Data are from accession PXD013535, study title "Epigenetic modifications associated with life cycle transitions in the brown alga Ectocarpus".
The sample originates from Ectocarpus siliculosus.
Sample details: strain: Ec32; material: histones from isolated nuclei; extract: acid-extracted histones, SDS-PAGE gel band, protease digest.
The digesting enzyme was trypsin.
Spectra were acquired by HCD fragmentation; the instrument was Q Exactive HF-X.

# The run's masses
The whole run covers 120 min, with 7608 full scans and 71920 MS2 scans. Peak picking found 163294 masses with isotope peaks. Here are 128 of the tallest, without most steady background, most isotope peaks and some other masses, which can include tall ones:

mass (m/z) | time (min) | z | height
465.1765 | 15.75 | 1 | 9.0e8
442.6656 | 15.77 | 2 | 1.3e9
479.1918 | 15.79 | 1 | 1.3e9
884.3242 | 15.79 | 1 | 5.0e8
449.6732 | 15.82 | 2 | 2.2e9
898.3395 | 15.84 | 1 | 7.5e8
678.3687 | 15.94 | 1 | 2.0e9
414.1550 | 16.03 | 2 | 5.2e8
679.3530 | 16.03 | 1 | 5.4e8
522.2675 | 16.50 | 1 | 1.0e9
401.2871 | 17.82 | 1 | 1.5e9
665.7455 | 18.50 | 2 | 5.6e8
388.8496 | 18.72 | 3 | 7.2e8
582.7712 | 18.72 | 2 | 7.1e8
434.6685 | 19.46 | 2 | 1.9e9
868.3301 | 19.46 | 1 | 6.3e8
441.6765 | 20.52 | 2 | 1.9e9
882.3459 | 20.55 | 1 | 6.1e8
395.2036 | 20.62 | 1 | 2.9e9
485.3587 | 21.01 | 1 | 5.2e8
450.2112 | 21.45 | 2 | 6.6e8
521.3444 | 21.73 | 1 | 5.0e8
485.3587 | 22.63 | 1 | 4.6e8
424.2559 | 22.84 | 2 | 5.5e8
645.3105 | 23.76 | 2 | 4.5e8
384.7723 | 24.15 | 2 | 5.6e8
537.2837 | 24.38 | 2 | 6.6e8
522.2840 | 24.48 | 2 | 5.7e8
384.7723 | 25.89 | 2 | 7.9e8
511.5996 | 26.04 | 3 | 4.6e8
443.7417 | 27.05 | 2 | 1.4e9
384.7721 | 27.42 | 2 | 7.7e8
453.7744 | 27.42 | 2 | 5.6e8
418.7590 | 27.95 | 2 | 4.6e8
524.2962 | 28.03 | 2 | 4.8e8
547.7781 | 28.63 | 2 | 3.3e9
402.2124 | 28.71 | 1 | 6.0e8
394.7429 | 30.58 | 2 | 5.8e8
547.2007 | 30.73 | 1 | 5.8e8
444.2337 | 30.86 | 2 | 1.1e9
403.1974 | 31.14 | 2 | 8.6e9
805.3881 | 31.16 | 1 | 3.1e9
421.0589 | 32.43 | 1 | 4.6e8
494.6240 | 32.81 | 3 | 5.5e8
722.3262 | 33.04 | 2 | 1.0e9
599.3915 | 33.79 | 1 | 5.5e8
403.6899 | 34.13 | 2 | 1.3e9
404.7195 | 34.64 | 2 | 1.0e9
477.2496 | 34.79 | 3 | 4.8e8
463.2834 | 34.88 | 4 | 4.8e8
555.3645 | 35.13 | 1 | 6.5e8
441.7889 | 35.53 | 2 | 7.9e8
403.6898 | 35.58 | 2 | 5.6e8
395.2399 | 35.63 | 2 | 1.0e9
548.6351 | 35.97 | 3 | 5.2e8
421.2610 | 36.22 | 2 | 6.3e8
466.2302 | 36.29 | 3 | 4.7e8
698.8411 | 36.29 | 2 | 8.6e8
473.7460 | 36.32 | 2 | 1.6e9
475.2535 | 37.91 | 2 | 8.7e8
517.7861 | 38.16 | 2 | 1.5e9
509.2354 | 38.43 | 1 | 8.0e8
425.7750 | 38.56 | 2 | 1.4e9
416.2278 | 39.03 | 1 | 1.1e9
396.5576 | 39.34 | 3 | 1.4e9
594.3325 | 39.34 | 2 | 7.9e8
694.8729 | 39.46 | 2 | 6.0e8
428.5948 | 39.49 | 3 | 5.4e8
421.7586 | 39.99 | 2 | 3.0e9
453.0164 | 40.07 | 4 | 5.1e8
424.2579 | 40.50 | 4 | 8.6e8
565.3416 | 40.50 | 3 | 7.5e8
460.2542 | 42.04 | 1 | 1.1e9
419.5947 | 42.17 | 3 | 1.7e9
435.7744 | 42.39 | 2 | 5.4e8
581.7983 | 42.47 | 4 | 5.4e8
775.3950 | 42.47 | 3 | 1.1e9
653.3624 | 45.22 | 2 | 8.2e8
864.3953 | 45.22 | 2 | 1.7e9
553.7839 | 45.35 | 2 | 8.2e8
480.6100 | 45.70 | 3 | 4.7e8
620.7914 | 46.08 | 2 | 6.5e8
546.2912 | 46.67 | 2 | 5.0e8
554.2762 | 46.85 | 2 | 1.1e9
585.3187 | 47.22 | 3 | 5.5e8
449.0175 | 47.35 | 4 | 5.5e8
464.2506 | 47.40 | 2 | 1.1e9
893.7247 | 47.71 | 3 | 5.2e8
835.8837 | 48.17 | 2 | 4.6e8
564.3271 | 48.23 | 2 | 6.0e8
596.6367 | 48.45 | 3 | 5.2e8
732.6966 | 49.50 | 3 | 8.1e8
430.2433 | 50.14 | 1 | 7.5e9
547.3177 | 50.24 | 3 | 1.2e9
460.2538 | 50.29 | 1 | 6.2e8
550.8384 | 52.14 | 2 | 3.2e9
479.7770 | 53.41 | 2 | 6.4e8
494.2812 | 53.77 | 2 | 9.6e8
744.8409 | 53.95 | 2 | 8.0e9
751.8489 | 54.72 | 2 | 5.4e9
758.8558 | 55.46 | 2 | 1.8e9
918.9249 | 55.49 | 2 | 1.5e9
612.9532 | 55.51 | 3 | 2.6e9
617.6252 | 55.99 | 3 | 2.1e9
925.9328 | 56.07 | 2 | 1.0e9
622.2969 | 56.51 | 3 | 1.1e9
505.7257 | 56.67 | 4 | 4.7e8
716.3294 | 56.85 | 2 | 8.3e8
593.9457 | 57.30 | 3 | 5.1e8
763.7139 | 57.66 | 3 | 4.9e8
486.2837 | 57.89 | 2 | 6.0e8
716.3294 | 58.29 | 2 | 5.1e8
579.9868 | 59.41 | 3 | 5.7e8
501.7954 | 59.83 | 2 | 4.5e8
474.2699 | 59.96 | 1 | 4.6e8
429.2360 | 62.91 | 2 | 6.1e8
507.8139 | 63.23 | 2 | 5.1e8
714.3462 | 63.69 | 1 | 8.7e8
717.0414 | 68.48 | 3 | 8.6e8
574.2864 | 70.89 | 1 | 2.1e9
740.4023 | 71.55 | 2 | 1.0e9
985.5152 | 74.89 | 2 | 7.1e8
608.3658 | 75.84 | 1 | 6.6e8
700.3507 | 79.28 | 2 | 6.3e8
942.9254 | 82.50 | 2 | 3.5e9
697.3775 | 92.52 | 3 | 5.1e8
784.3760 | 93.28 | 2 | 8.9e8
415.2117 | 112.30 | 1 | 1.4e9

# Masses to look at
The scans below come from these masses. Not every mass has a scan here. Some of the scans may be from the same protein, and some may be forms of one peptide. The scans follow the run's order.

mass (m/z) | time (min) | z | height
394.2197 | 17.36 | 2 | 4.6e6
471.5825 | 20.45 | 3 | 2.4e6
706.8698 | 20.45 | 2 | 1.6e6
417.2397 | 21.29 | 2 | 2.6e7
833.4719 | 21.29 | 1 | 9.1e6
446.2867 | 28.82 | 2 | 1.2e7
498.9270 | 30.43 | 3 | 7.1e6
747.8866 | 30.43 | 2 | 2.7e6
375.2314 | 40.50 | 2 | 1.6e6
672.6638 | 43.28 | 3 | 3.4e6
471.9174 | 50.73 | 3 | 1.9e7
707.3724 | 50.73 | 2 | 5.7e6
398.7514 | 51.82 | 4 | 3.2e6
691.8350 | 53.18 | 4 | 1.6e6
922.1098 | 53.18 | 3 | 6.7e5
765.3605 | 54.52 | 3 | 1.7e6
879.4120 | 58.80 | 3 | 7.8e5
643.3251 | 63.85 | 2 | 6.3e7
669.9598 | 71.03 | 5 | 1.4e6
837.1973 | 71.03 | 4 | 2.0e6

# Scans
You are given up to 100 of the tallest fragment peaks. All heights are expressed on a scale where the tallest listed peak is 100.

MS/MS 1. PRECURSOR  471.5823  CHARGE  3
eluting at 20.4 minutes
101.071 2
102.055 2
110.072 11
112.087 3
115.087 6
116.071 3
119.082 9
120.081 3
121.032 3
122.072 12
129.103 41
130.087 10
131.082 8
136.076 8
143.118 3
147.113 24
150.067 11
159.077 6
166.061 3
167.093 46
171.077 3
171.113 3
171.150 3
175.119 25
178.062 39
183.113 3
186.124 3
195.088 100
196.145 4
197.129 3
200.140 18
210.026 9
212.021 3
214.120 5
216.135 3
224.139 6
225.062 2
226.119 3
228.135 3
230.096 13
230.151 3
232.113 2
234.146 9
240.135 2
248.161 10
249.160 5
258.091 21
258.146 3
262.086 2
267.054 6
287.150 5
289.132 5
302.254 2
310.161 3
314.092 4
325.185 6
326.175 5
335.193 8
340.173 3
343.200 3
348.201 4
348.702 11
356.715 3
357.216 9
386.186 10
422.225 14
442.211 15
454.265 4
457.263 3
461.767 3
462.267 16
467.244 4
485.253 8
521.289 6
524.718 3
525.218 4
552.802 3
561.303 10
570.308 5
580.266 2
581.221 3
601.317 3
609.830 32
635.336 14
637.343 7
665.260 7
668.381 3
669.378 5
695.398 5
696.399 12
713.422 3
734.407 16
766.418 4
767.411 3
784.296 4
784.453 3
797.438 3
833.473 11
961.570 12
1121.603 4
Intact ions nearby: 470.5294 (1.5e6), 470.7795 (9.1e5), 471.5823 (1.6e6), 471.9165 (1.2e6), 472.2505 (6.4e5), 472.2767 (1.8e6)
Proposed peptide: GHPC(cam)KVVNVSTSK
Match confidence: 99%
Runners-up: nothing close
Source protein: Translation initiation factor 5A C-terminal domain-containing protein (Esi_0000_0612, D8LBS0)
Labelled peaks: b2+ 195.088, a2+ 167.093, y1-H2O+ 129.103, y11++ 609.830, y1+ 147.113, y7+ 734.407, y6+ 635.336, y4+ 422.225, y9+ 961.570, y8+ 833.473, imm(H) 110.072, y10++ 561.303, y1-NH3+ 130.087, int(PC(cam)K) 386.186, y2+ 234.146, int(PC(cam)KV) 485.253, y3+ 335.193, y5+ 521.289, y10+ 1121.603, y2-H2O+ 216.135, y11-NH3++ 601.317, b6++ 340.173, b5+ 580.266

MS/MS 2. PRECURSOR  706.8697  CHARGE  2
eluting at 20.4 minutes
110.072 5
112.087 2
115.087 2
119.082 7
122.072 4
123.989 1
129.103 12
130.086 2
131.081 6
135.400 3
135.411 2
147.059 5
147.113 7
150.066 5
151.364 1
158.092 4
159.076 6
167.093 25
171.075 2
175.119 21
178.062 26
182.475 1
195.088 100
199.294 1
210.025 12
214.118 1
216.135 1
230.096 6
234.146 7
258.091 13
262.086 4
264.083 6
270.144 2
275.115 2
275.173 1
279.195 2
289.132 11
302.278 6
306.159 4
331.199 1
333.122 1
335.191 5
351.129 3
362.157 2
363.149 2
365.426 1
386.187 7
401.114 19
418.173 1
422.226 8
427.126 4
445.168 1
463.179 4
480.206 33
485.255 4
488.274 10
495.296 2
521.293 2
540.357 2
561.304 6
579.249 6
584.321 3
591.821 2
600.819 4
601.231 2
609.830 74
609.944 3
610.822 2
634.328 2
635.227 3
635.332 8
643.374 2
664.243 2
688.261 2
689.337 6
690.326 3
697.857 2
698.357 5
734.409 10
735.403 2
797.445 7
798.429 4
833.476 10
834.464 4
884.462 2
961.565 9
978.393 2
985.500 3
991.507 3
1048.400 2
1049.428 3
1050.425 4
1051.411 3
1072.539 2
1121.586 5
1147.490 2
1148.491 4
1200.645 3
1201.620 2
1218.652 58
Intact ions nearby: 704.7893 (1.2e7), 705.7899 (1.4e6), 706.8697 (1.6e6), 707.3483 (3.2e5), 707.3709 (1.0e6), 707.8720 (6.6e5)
Same neutral mass as scan 1, in a different charge state and at about the same time. Recurring here: that scan's y5+, y6+, y7+, y8+, y9+, y10+, y10++ and y11++.
Proposed peptide: GHPC(cam)KVVNVSTSK
Match confidence: 99%
Runners-up: nothing close
Source protein: Translation initiation factor 5A C-terminal domain-containing protein (Esi_0000_0612, D8LBS0)
Labelled peaks: b2+ 195.088, y11++ 609.830, y11+ 1218.652, a2+ 167.093, int(PC(cam)) 258.091, y1-H2O+ 129.103, int(C(cam)K) 289.132, y7+ 734.409, y8+ 833.476, y9+ 961.565, y6+ 635.332, y4+ 422.226, int(PC(cam)K) 386.187, y1+ 147.113, y2+ 234.146, int(PC(cam)-CO) 230.096, y10++ 561.304, p-NH3++ 698.357, y3+ 335.191, y10+ 1121.586, imm(H) 110.072, int(PC(cam)KV) 485.255, y11-H2O++ 600.819, y11-H2O+ 1200.645, b9+ 991.507, int(PC(cam)KVV) 584.321, y11-NH3+ 1201.620, p-H2O++ 697.857, y1-NH3+ 130.086, y5+ 521.293, y2-H2O+ 216.135, int(VN) 214.118

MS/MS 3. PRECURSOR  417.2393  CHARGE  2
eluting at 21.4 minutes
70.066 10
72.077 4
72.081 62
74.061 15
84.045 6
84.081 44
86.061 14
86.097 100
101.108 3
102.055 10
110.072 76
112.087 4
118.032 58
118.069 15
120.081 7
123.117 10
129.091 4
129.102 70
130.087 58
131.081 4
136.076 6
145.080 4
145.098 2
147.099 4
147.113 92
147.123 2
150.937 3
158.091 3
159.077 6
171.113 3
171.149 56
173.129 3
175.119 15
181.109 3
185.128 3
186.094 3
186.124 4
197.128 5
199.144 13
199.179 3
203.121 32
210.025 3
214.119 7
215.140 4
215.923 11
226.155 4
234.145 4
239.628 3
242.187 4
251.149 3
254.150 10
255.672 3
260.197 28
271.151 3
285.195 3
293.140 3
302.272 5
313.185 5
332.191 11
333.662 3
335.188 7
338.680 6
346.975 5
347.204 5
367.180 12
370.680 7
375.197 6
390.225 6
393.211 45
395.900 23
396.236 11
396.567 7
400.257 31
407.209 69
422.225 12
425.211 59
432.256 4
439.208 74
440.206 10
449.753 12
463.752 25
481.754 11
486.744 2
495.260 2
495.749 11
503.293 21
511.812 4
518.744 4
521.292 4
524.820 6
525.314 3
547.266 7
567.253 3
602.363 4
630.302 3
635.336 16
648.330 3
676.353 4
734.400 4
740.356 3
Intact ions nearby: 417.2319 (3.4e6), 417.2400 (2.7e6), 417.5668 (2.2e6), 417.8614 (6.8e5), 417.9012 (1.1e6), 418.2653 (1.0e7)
Against scan 2, the neutral mass is about 579.26 Da lighter. Shared peaks include scan 2's y1+, y2+, y4+, y5+, y6+ and y7+.
Proposed peptide: VVNVSTSK
Match confidence: 99%
Runners-up: nothing close
Source protein: Translation initiation factor 5A C-terminal domain-containing protein (Esi_0000_0612, D8LBS0)
Labelled peaks: y1+ 147.113, y1-H2O+ 129.102, imm(V) 72.081, y1-NH3+ 130.087, a2+ 171.149, imm(K-NH3) 84.081, y6+ 635.336, imm(T) 74.061, b2+ 199.144, y4+ 422.225, b3+ 313.185, y5+ 521.292, y2+ 234.145, y7+ 734.400, imm(K) 101.108, a3+ 285.195

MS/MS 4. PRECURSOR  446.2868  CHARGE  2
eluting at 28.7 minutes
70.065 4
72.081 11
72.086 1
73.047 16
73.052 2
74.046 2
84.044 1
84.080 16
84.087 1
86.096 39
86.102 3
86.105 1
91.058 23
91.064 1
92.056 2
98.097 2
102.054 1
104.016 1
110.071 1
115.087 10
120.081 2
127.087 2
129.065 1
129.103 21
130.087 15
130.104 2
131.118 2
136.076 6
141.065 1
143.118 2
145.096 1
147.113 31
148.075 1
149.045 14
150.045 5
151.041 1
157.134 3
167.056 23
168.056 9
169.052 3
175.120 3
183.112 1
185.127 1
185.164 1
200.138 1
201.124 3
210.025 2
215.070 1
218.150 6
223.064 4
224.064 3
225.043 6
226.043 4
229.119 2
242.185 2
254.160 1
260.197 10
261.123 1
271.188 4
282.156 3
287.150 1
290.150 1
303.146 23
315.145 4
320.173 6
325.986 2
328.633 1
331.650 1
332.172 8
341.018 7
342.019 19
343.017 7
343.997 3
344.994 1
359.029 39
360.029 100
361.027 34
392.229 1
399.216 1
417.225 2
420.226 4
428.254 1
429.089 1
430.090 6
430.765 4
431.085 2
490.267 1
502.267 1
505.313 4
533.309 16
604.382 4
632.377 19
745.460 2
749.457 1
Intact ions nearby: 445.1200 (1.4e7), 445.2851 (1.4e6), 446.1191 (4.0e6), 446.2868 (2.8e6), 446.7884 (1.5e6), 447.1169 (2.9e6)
Proposed peptide: K(me)GGYIVIK
Match confidence: 99%
Runners-up: nothing close
Source protein: Translation initiation factor 5A C-terminal domain-containing protein (Esi_0000_0612, D8LBS0)
Labelled peaks: imm(L/I) 86.096, y1+ 147.113, y1-H2O+ 129.103, b6+ 632.377, imm(K-NH3) 84.080, b5+ 533.309, y1-NH3+ 130.087, imm(V) 72.081, y2+ 260.197, imm(Y) 136.076, a6+ 604.382, a5+ 505.313, b4+ 420.226, y2-H2O+ 242.185, b7+ 745.460, y1-H2O+ M+1 130.104, y7+ 749.457, a4+ 392.229, b2-NH3+ 183.112, b2+ 200.138

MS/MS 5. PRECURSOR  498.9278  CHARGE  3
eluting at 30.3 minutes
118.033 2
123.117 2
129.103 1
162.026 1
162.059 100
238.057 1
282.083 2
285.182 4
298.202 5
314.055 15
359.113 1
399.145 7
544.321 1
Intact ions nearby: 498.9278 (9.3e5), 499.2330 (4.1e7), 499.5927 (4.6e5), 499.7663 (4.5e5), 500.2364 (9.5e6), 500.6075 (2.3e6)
Proposed peptide: AGASHTIPSEAGQIR
Match confidence: 50%
Runners-up: nothing close
Source protein: Translation initiation factor 5A C-terminal domain-containing protein (Esi_0000_0612, D8LBS0), if the peptide is right
Labelled peaks: y5+ 544.321

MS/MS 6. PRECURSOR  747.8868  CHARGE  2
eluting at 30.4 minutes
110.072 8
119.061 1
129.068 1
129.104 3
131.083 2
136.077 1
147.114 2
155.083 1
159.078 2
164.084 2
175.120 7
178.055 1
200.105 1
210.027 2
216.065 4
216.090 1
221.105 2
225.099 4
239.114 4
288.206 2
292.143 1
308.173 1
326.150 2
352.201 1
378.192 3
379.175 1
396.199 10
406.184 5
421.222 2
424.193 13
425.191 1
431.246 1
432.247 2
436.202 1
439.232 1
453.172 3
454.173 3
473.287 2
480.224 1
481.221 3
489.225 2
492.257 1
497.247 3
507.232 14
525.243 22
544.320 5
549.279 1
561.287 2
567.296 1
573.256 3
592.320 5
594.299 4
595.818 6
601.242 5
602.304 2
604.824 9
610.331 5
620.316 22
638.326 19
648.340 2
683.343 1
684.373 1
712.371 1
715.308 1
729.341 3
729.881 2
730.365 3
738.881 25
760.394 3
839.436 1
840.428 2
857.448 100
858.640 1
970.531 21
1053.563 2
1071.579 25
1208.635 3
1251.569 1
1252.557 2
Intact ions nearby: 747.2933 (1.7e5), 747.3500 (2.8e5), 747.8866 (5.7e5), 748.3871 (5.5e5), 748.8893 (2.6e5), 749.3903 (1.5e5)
Proposed peptide: AGASHTIPSEAGQIR
Match confidence: 99%
Runners-up: nothing close
Source protein: Translation initiation factor 5A C-terminal domain-containing protein (Esi_0000_0612, D8LBS0)
Labelled peaks: y8+ 857.448, y10+ 1071.579, p-H2O++ 738.881, b7-H2O+ 620.316, b6+ 525.243, y9+ 970.531, b7+ 638.326, b6-H2O+ 507.232, b5+ 424.193, a5+ 396.199, y11++ 604.824, imm(H) 110.072, y1+ 175.120, y11-H2O++ 595.818, b5-H2O+ 406.184, y5+ 544.320, a7+ 610.331, int(HT) 239.114, int(SH) 225.099, a6+ 497.247, y11+ 1208.635, y7+ 760.394, int(AS) 159.078, y2+ 288.206, y12++ 648.340, int(AS-CO) 131.083, y10-H2O+ 1053.563, y4+ 473.287, int(HT-H2O) 221.105, y8-NH3+ 840.428, y8-H2O+ 839.436, int(HTI) 352.201, y14++ 712.371, b3+ 200.105, int(SHTI) 439.232, b2+ 129.068

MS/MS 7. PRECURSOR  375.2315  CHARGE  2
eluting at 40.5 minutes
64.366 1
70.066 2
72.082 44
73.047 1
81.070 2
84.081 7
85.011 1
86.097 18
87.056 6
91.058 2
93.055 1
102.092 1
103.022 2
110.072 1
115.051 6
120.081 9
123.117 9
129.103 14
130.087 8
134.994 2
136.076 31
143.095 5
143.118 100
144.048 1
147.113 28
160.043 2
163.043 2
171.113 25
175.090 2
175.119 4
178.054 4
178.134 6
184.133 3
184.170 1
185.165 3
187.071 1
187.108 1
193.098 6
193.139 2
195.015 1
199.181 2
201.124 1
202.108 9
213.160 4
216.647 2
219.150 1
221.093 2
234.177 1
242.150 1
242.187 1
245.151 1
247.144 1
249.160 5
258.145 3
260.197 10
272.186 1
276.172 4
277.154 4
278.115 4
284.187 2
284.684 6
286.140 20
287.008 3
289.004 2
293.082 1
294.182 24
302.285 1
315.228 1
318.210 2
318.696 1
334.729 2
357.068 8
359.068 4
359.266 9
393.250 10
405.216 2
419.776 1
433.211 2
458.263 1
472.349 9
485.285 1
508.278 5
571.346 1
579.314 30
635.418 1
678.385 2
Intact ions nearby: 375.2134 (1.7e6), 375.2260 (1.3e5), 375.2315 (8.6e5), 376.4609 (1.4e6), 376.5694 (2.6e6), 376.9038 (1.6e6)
Relative to scan 4, the neutral mass is about 142.11 Da lighter. Recurring here: that scan's y1+ and y2+. Shifted by that mass: scan 4's b4+ to 278.115 (b3+ here).
Proposed peptide: GGYIVIK
Match confidence: 95%
Runners-up: nothing close
Source protein: Translation initiation factor 5A C-terminal domain-containing protein (Esi_0000_0612, D8LBS0)
Labelled peaks: imm(V) 72.082, imm(Y) 136.076, y1+ 147.113, imm(L/I) 86.097, y1-H2O+ 129.103, y2+ 260.197, y3+ 359.266, y4+ 472.349, y1-NH3+ 130.087, imm(K-NH3) 84.081, a2+ 87.056, b2+ 115.051, b3+ 278.115, y5++ 318.210, y5+ 635.418, y2-H2O+ 242.187
Another precursor seems to contribute: AVADVFK, 2+, precursor 375.21. Ions: b2+ 171.113, b3+ 242.150, y2+ 294.182, y3+ 393.250, y4+ 508.278, y5+ 579.314, y6+ 678.385

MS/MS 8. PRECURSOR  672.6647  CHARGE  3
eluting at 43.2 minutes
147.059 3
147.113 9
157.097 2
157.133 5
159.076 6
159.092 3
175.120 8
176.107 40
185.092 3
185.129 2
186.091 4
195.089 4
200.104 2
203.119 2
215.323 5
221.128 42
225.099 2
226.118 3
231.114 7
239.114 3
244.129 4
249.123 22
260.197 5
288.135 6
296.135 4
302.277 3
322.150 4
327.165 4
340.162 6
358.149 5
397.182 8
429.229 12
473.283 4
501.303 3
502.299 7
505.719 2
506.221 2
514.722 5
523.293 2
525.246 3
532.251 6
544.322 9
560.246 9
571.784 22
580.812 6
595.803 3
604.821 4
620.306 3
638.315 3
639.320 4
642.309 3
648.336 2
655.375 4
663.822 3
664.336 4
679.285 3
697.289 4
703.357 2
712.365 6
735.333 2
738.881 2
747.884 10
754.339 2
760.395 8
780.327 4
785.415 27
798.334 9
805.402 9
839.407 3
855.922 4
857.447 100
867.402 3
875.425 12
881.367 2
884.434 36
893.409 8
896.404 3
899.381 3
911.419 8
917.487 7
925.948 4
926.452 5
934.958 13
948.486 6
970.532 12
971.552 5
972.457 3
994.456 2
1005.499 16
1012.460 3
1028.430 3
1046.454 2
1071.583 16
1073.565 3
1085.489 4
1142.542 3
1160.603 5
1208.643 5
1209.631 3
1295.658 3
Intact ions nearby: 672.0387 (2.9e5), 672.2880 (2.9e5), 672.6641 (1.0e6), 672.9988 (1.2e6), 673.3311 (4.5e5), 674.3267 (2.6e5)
Against scan 6, the neutral mass is about 521.21 Da heavier. Shared peaks include scan 6's y7+, y8+, y9+, y10+, y11+, y11++, y12++ and y14++. Shifted by that mass: that scan's b6+ to 1046.454 (b11+ here).
Proposed peptide: FTGTDAGASHTIPSEAGQIR
Match confidence: 99%
Runners-up: nothing close
Source protein: Translation initiation factor 5A C-terminal domain-containing protein (Esi_0000_0612, D8LBS0)
Labelled peaks: y8+ 857.447, a2+ 221.128, y18++ 884.434, b2+ 249.123, y10+ 1071.583, y19++ 934.958, y9+ 970.532, y8++ 429.229, y18-H2O++ 875.425, y15++ 747.884, y16++ 805.402, y5+ 544.322, int(ASHT) 397.182, y7+ 760.395, y1+ 175.120, b2-H2O+ 231.114, int(TG) 159.076, b3-H2O+ 288.135, y14++ 712.365, y11+ 1208.643, y19-NH3++ 926.452, b11-H2O++ 514.722, int(ASH) 296.135, y4+ 473.283, y11++ 604.821, y17++ 855.922, y19-H2O++ 925.948, y12+ 1295.658, int(PS) 185.092, b11-H2O+ 1028.430, int(HT) 239.114, int(PS-CO) 157.097, int(SH) 225.099, int(AGA) 200.104, y15-H2O++ 738.881, y12++ 648.336, y14-H2O++ 703.357, b11+ 1046.454

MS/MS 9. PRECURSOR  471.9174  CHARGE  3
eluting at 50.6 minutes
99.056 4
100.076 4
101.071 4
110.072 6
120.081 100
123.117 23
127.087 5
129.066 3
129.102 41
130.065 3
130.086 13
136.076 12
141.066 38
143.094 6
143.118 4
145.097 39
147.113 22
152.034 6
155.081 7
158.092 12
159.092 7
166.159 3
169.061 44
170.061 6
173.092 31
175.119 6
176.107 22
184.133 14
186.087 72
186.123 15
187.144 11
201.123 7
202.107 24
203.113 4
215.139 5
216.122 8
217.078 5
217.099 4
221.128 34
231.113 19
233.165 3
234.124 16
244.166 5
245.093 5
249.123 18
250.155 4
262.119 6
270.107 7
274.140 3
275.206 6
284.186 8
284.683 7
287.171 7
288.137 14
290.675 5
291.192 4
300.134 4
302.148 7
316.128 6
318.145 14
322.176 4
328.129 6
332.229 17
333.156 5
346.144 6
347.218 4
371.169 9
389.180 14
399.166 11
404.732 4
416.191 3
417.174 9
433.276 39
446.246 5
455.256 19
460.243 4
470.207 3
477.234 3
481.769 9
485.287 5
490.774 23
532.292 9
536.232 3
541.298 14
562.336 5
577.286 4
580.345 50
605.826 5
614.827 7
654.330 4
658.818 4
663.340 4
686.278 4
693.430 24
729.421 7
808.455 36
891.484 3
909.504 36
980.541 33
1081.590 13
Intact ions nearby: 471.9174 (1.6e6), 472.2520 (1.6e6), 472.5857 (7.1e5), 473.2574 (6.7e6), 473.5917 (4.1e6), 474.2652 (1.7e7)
Proposed peptide: ANFTATDIFTGKK
Match confidence: 99%
Runners-up: nothing close
Source protein: Translation initiation factor 5A C-terminal domain-containing protein (Esi_0000_0612, D8LBS0)
Labelled peaks: imm(F) 120.081, b2+ 186.087, y5+ 580.345, b2-NH3+ 169.061, y1-H2O+ 129.102, y4+ 433.276, int(TA-CO) 145.097, y8+ 909.504, y7+ 808.455, int(FT-CO) 221.128, y9+ 980.541, int(TA) 173.092, y6+ 693.430, y9++ 490.774, y1+ 147.113, int(FT-H2O) 231.113, y8++ 455.256, int(FT) 249.123, y3+ 332.229, int(NF-CO) 234.124, int(GK) 186.123, y10++ 541.298, y1-NH3+ 130.086, y10+ 1081.590, a2+ 158.092, y10-H2O++ 532.292, b4-NH3+ 417.174, y9-H2O++ 481.769, y11++ 614.827, int(TGK) 287.171, int(TA-H2O) 155.081, b3-NH3+ 316.128, y2+ 275.206, int(NF) 262.119, y5++ 290.675, y8-H2O++ 446.246, y5-H2O+ 562.336, y11-H2O++ 605.826, b3+ 333.156, y6++ 347.218, y7++ 404.732, y12-NH3++ 663.340, int(TDIF) 477.234, b4-H2O+ 416.191, int(TAT) 274.140

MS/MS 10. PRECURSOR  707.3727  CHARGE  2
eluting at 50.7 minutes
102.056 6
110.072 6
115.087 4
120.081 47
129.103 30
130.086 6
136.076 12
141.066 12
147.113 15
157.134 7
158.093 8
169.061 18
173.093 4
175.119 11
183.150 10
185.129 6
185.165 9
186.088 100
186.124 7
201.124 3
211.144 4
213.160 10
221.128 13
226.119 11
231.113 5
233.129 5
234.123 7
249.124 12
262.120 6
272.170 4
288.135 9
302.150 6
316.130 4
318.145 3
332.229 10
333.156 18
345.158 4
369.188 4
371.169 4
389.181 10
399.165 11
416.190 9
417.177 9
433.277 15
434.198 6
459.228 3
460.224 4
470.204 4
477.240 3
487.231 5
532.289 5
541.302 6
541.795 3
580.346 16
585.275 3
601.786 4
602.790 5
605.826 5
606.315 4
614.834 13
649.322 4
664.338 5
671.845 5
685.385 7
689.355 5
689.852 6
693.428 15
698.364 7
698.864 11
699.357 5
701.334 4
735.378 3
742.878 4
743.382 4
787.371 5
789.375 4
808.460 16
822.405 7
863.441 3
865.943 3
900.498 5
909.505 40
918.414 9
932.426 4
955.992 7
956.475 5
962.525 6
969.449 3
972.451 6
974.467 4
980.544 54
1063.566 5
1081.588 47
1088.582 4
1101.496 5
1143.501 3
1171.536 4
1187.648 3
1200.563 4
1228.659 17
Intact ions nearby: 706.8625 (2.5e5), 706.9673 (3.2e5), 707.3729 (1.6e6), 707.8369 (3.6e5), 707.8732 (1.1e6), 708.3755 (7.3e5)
Same neutral mass as scan 9, at another charge and at about the same time. Recurring here: that scan's y5+, y6+, y7+, y8+, y9+, y10+, y10++ and y11++.
Proposed peptide: ANFTATDIFTGKK
Match confidence: 99%
Runners-up: nothing close
Source protein: Translation initiation factor 5A C-terminal domain-containing protein (Esi_0000_0612, D8LBS0)
Labelled peaks: b2+ 186.088, y9+ 980.544, imm(F) 120.081, y10+ 1081.588, y8+ 909.505, y1-H2O+ 129.103, b3+ 333.156, b2-NH3+ 169.061, y11+ 1228.659, y5+ 580.346, y7+ 808.460, y4+ 433.277, y1+ 147.113, y6+ 693.428, y11++ 614.834, int(FT-CO) 221.128, int(FT) 249.124, p-NH3++ 698.864, y3+ 332.229, b4-H2O+ 416.190, b4-NH3+ 417.177, a2+ 158.093, p-H2O++ 698.364, int(GK) 186.124, int(NF-CO) 234.123, y10++ 541.302, y9-H2O+ 962.525, int(NF) 262.120, y1-NH3+ 130.086, int(FT-H2O) 231.113, b5-H2O+ 487.231, y11-H2O++ 605.826, y10-H2O++ 532.289, y11-NH3++ 606.315, b3-NH3+ 316.130, int(TA) 173.093

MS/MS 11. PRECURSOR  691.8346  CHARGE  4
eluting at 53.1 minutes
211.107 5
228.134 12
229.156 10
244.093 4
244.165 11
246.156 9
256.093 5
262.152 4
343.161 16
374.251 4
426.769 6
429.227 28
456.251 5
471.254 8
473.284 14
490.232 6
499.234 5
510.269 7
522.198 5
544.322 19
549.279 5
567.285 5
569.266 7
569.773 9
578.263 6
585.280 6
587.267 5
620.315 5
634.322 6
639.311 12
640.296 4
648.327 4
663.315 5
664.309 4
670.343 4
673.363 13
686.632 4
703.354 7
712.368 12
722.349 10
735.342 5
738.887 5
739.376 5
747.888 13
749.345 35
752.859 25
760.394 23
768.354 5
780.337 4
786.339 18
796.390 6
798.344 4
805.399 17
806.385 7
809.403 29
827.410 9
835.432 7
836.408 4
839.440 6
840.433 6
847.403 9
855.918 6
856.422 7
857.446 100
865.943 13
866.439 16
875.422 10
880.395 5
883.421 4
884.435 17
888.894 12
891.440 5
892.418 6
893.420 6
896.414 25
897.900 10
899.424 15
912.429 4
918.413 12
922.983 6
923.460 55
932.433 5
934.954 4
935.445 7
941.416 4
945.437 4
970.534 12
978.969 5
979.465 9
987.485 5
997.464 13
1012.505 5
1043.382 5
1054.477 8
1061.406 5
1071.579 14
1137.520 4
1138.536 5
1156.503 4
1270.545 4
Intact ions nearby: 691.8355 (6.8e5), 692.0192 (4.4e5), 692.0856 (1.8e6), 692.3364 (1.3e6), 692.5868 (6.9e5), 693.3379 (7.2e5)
Against scan 8, this peptide measures about 748.34 Da heavier. The peaks in common include that scan's y10+, y12++, y14++, y15++, y16++, y17++, y18++ and y19++. Shifted by that mass: scan 8's b2+ to 997.464 (b8+ here).
Proposed peptide: KLNDYDFTGTDAGASHTIPSEAGQIR
Match confidence: 99%
Runners-up: nothing close
Source protein: Translation initiation factor 5A C-terminal domain-containing protein (Esi_0000_0612, D8LBS0)
Labelled peaks: y8+ 857.446, b6+ 749.345, y8++ 429.227, b7+ 896.414, y7+ 760.394, y5+ 544.322, y18++ 884.435, y16++ 805.399, int(LND) 343.161, y10+ 1071.579, y4+ 473.284, y15++ 747.888, b8+ 997.464, y6+ 673.363, int(LN) 228.134, y14++ 712.368, b17-H2O++ 888.894, y9+ 970.534, y18-H2O++ 875.422, b17++ 897.900, b8-H2O+ 979.465, y17-NH3++ 847.403, b4+ 471.254, b9+ 1054.477, y17++ M+1 856.422, y14-H2O++ 703.354, b10-H2O++ 569.266, y16-H2O++ 796.390, y8-NH3+ 840.433, b10++ 578.263, b5+ 634.322, b8-H2O++ 490.232, y17++ 855.918, y8-H2O+ 839.440, y15-NH3++ 739.376, y4-NH3+ 456.251, b8++ 499.234, y15-H2O++ 738.887, y22-H2O++ 1138.536, b14++ 735.342, y12++ 648.327, b18-H2O++ 945.437, b11+ 1270.545, b10-H2O+ 1137.520, y19++ 934.954, int(DAG) 244.093

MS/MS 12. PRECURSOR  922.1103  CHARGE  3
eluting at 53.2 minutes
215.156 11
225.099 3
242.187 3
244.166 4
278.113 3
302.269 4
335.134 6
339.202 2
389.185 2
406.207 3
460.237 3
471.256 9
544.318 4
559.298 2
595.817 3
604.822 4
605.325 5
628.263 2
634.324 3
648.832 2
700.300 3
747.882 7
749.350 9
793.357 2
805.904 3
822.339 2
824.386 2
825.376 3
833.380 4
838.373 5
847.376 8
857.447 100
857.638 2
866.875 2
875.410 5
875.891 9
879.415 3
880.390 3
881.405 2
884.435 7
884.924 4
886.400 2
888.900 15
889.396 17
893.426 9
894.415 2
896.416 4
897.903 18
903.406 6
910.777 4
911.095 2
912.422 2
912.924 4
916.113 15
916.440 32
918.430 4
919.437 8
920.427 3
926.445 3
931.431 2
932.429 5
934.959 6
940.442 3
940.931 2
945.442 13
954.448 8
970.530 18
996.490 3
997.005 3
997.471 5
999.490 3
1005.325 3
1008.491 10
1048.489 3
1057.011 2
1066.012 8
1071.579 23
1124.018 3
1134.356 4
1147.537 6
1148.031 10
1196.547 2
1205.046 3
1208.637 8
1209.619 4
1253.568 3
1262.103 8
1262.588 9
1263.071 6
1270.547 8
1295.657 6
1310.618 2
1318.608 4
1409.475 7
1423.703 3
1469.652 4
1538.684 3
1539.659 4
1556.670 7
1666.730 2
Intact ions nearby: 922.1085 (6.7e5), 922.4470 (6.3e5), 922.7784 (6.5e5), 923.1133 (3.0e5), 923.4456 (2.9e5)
The same neutral mass as scan 11, at another charge and at about the same time. Recurring here: that scan's b17++, y5+, y8+, y9+, y10+, y15++, y18++ and y19++.
Proposed peptide: KLNDYDFTGTDAGASHTIPSEAGQIR
Match confidence: 99%
Runners-up: nothing close
Source protein: Translation initiation factor 5A C-terminal domain-containing protein (Esi_0000_0612, D8LBS0)
Labelled peaks: y8+ 857.447, p-NH3+++ 916.440, y10+ 1071.579, b17++ 897.903, y9+ 970.530, b17-NH3++ 889.396, b17-H2O++ 888.900, p-H2O+++ 916.113, b18-H2O++ 945.442, y20++ 1008.491, y22++ M+1 1148.031, b4+ 471.256, b6+ 749.350, b18++ 954.448, y11+ 1208.637, b11+ 1270.547, b16++ 847.376, y21++ 1066.012, y15++ 747.882, b15+ 1556.670, y18++ 884.435, y19++ 934.959, y22++ 1147.537, y12+ 1295.657, b8+ 997.471, b16-H2O++ 838.373, y11++ M+1 605.325, y5+ 544.318, b14+ 1469.652, y25++ 1318.608, y11++ 604.822, b7+ 896.416, b15-NH3+ 1539.659, y19-NH3++ 926.445, b15-H2O+ 1538.684, y23++ 1205.046, y20-H2O++ 999.490, b2+ 242.187, y24-NH3++ 1253.568, y25+++ 879.415, y11-H2O++ 595.817, b5+ 634.324, int(SH) 225.099, y23-NH3++ 1196.547, y21-H2O++ 1057.011, b3-NH3+ 339.202

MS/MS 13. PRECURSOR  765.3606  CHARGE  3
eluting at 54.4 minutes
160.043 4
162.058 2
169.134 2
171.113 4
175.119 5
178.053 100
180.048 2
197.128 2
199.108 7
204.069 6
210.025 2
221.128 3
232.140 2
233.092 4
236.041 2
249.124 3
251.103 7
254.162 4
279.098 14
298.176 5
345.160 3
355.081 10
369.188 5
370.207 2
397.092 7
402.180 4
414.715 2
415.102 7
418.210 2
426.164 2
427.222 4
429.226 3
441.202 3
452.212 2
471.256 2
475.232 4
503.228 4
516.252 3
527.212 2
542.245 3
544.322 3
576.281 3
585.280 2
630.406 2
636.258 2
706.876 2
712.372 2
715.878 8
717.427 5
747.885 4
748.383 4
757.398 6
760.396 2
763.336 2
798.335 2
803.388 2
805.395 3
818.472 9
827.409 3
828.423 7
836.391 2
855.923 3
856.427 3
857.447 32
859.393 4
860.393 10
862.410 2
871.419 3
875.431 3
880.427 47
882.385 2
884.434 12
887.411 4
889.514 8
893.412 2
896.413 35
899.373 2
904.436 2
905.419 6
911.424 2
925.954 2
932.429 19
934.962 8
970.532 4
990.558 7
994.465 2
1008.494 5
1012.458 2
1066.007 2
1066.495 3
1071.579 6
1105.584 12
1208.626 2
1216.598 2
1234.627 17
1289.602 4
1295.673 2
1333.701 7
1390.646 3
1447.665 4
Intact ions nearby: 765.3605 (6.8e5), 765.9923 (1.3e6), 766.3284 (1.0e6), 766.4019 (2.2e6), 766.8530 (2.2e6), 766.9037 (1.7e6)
Compared with scan 8, this peptide measures about 278.09 Da heavier. The peaks in common include scan 8's y11+, y12+, y14++, y15++, y16++, y17++, y18++ and y19++. Moved by the same mass: that scan's b2+ to 527.212 (b4+ here).
Proposed peptide: YDFTGTDAGASHTIPSEAGQIR
Match confidence: 99%
Runners-up: nothing close
Source protein: Translation initiation factor 5A C-terminal domain-containing protein (Esi_0000_0612, D8LBS0)
Labelled peaks: y8+ 857.447, b2+ 279.098, y18++ 884.434, y19++ 934.962, a2+ 251.103, y10+ 1071.579, y20++ 1008.494, int(IPS) 298.176, y1+ 175.119, y9+ 970.532, y15++ M+1 748.383, int(IPSE) 427.222, y15++ 747.885, y17++ M+1 856.427, y8++ 429.226, y18-H2O++ 875.431, y16++ 805.395, y5+ 544.322, y17++ 855.923, b3+ 426.164, y19-H2O++ 925.954, y21++ 1066.007, y14++ 712.372, int(AGQI) 370.207, y12+ 1295.673, y7+ 760.396, y11+ 1208.626, b4+ 527.212

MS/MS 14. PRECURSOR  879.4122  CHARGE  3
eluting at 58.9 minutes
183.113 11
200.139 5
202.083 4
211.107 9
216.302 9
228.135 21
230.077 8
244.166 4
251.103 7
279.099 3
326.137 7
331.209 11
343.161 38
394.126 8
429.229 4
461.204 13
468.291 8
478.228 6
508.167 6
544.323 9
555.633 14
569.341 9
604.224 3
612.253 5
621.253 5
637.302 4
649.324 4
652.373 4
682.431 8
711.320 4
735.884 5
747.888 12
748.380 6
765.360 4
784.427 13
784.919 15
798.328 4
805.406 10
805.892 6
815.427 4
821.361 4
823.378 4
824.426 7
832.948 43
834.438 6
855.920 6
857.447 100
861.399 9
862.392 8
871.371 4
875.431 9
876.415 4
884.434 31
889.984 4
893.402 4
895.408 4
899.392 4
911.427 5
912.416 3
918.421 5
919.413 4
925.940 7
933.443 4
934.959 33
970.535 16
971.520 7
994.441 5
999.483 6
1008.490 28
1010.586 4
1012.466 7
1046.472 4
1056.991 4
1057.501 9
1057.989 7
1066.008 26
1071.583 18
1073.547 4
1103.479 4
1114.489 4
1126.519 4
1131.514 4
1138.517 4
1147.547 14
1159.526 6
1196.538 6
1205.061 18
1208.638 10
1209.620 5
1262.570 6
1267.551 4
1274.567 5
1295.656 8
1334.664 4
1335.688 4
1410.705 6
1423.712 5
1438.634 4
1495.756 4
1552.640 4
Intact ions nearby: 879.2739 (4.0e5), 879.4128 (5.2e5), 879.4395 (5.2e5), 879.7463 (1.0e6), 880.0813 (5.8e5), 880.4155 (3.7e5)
Against scan 12, the neutral mass is about 128.09 Da lighter. The peaks in common include that scan's y12+, y15++, y18++, y19++, y20++, y21++, y22++ and y23++. Moved by the same mass: that scan's b4+ to 343.161 (b3+ here), b6+ to 621.253 (b5+ here).
Proposed peptide: LNDYDFTGTDAGASHTIPSEAGQIR
Match confidence: 99%
Runners-up: nothing close
Source protein: Translation initiation factor 5A C-terminal domain-containing protein (Esi_0000_0612, D8LBS0)
Labelled peaks: y8+ 857.447, b3+ 343.161, y19++ 934.959, y18++ 884.434, y20++ 1008.490, y21++ 1066.008, b2+ 228.135, y23++ 1205.061, y10+ 1071.583, y9+ 970.535, y22++ 1147.547, y15++ 747.888, y16++ 805.406, y11+ 1208.638, y18-H2O++ 875.431, y5+ 544.323, y21-NH3++ 1057.501, b2-NH3+ 211.107, int(ND) 230.077, y12+ 1295.656, int(DYD) 394.126, int(DY-CO) 251.103, b3-NH3+ 326.137, y17++ 855.920, y20-H2O++ 999.483, int(NDYD) 508.167, y23-NH3++ 1196.538, b5+ 621.253, a2+ 200.139, y8++ 429.229, int(ND-CO) 202.083, y21-H2O++ 1056.991, y22+++ 765.360, b5-NH3+ 604.224, int(DY) 279.099

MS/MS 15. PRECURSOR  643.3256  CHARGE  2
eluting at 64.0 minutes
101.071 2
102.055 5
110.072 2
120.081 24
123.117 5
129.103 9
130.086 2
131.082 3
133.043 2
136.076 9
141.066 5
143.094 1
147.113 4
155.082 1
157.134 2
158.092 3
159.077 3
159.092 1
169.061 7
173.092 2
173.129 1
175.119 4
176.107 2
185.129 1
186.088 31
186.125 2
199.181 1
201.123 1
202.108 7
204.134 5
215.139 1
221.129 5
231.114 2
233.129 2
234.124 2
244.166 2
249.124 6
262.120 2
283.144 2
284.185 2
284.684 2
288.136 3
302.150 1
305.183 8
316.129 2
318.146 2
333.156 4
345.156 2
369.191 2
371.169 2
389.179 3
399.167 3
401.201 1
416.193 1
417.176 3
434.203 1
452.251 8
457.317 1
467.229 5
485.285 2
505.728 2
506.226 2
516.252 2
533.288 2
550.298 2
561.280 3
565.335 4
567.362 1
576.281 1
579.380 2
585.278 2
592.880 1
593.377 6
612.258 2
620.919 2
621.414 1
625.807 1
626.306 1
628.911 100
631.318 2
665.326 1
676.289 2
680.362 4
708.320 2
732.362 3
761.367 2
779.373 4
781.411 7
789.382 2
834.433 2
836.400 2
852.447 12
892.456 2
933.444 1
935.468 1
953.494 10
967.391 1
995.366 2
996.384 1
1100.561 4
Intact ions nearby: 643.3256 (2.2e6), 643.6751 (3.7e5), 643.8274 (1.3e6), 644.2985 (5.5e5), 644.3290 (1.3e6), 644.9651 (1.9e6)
Compared with scan 9, this peptide measures about 128.09 Da lighter. Shared peaks include that scan's b2+, b3+ and y1+. Moved by the same mass: that scan's y3+ to 204.134 (y2+ here), y4+ to 305.183 (y3+ here), y5+ to 452.251 (y4+ here), y6+ to 565.335 (y5+ here), y7+ to 680.362 (y6+ here).
Proposed peptide: ANFTATDIFTGK
Match confidence: 99%
Runners-up: nothing close
Source protein: Translation initiation factor 5A C-terminal domain-containing protein (Esi_0000_0612, D8LBS0)
Labelled peaks: b2+ 186.088, imm(F) 120.081, y8+ 852.447, y9+ 953.494, y1-H2O+ 129.103, y4+ 452.251, y3+ 305.183, y7+ 781.411, b2-NH3+ 169.061, y2+ 204.134, b3+ 333.156, y5+ 565.335, y1+ 147.113, y10+ 1100.561, y6+ 680.362, a2+ 158.092, b4-NH3+ 417.176, y1-NH3+ 130.086, y8-H2O+ 834.433, y2-H2O+ 186.125, b3-NH3+ 316.129, b4+ 434.203, b4-H2O+ 416.193, int(ATDI) 401.201

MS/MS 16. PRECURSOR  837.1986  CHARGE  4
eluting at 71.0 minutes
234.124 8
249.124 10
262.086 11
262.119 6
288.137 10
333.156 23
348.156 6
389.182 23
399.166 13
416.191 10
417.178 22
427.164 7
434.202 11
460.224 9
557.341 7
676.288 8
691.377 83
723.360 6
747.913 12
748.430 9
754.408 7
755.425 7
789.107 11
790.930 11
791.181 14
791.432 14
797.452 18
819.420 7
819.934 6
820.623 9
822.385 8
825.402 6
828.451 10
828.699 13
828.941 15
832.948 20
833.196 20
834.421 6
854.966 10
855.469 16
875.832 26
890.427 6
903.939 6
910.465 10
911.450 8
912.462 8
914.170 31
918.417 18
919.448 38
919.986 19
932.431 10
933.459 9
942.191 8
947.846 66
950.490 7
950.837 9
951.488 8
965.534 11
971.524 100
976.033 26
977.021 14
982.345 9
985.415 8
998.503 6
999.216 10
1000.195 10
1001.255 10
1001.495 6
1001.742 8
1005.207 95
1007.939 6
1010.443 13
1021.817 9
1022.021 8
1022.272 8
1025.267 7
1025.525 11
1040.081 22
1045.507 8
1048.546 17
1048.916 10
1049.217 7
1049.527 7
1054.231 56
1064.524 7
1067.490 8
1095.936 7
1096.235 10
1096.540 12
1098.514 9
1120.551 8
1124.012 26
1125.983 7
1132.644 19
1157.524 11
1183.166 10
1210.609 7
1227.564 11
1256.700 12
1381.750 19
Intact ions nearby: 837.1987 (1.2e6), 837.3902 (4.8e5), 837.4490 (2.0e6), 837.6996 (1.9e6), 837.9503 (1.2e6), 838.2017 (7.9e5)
Proposed peptide: ANFTATDIFTGKKLEDVIPSTHTTSVPVVSR(me)
Match confidence: 99%
Runners-up: nothing close
Source protein: Translation initiation factor 5A C-terminal domain-containing protein (Esi_0000_0612, D8LBS0)
Labelled peaks: y27+++ 971.524, y28+++ 1005.207, y13++ 691.377, y26+++ 947.846, y29+++ 1054.231, y25+++ 914.170, y18++ 976.033, y24+++ 875.832, b3+ 333.156, b4-NH3+ 417.178, y19++ 1040.081, p-NH3++++ 832.948, p-NH3++++ M+1 833.196, y21++ 1132.644, y13+ 1381.750, y15++ 797.452, y16++ M+1 855.469, y29++++ M+1 791.181, y29++++ M+2 791.432, y14++ 747.913, y23++ 1256.700, b4+ 434.202, y29++++ 790.930, y22+++ 789.107, int(FT) 249.124, y16++ 854.966, y22++ 1183.166, y17-H2O++ 910.465, b4-H2O+ 416.191, int(NF-CO) 234.124, b10-H2O+ 1064.524, y21+++ 755.425, b15++ 819.420, int(NF) 262.119

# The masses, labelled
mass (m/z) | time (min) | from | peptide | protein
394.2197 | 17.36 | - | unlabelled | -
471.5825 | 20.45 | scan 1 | GHPC(cam)KVVNVSTSK | Translation initiation factor 5A C-terminal domain-containing protein (D8LBS0)
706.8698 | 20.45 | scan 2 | GHPC(cam)KVVNVSTSK | Translation initiation factor 5A C-terminal domain-containing protein (D8LBS0)
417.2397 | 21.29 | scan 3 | VVNVSTSK | Translation initiation factor 5A C-terminal domain-containing protein (D8LBS0)
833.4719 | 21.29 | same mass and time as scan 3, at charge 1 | VVNVSTSK | Translation initiation factor 5A C-terminal domain-containing protein (D8LBS0)
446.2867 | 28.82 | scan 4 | K(me)GGYIVIK | Translation initiation factor 5A C-terminal domain-containing protein (D8LBS0)
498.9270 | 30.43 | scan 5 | AGASHTIPSEAGQIR (uncertain) | Translation initiation factor 5A C-terminal domain-containing protein (D8LBS0), if the peptide is right
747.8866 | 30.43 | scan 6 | AGASHTIPSEAGQIR | Translation initiation factor 5A C-terminal domain-containing protein (D8LBS0)
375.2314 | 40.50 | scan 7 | GGYIVIK | Translation initiation factor 5A C-terminal domain-containing protein (D8LBS0)
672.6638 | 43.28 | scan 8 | FTGTDAGASHTIPSEAGQIR | Translation initiation factor 5A C-terminal domain-containing protein (D8LBS0)
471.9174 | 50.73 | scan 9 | ANFTATDIFTGKK | Translation initiation factor 5A C-terminal domain-containing protein (D8LBS0)
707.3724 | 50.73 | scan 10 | ANFTATDIFTGKK | Translation initiation factor 5A C-terminal domain-containing protein (D8LBS0)
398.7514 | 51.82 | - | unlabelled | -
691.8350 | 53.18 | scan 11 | KLNDYDFTGTDAGASHTIPSEAGQIR | Translation initiation factor 5A C-terminal domain-containing protein (D8LBS0)
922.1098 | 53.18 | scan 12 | KLNDYDFTGTDAGASHTIPSEAGQIR | Translation initiation factor 5A C-terminal domain-containing protein (D8LBS0)
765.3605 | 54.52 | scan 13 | YDFTGTDAGASHTIPSEAGQIR | Translation initiation factor 5A C-terminal domain-containing protein (D8LBS0)
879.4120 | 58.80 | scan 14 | LNDYDFTGTDAGASHTIPSEAGQIR | Translation initiation factor 5A C-terminal domain-containing protein (D8LBS0)
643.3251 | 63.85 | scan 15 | ANFTATDIFTGK | Translation initiation factor 5A C-terminal domain-containing protein (D8LBS0)
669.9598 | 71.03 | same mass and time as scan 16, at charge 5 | ANFTATDIFTGKKLEDVIPSTHTTSVPVVSR(me) | Translation initiation factor 5A C-terminal domain-containing protein (D8LBS0)
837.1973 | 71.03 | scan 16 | ANFTATDIFTGKKLEDVIPSTHTTSVPVVSR(me) | Translation initiation factor 5A C-terminal domain-containing protein (D8LBS0)

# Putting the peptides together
- Scans 1, 2, 3, 4, 6, 7, 8, 9, 10, 11, 12, 13, 14, 15 and 16: 12 peptides of Translation initiation factor 5A C-terminal domain-containing protein (Esi_0000_0612, D8LBS0). These scans cover residues 44-90 and 99-129 of its 200 residues. Scan 5 may belong here too.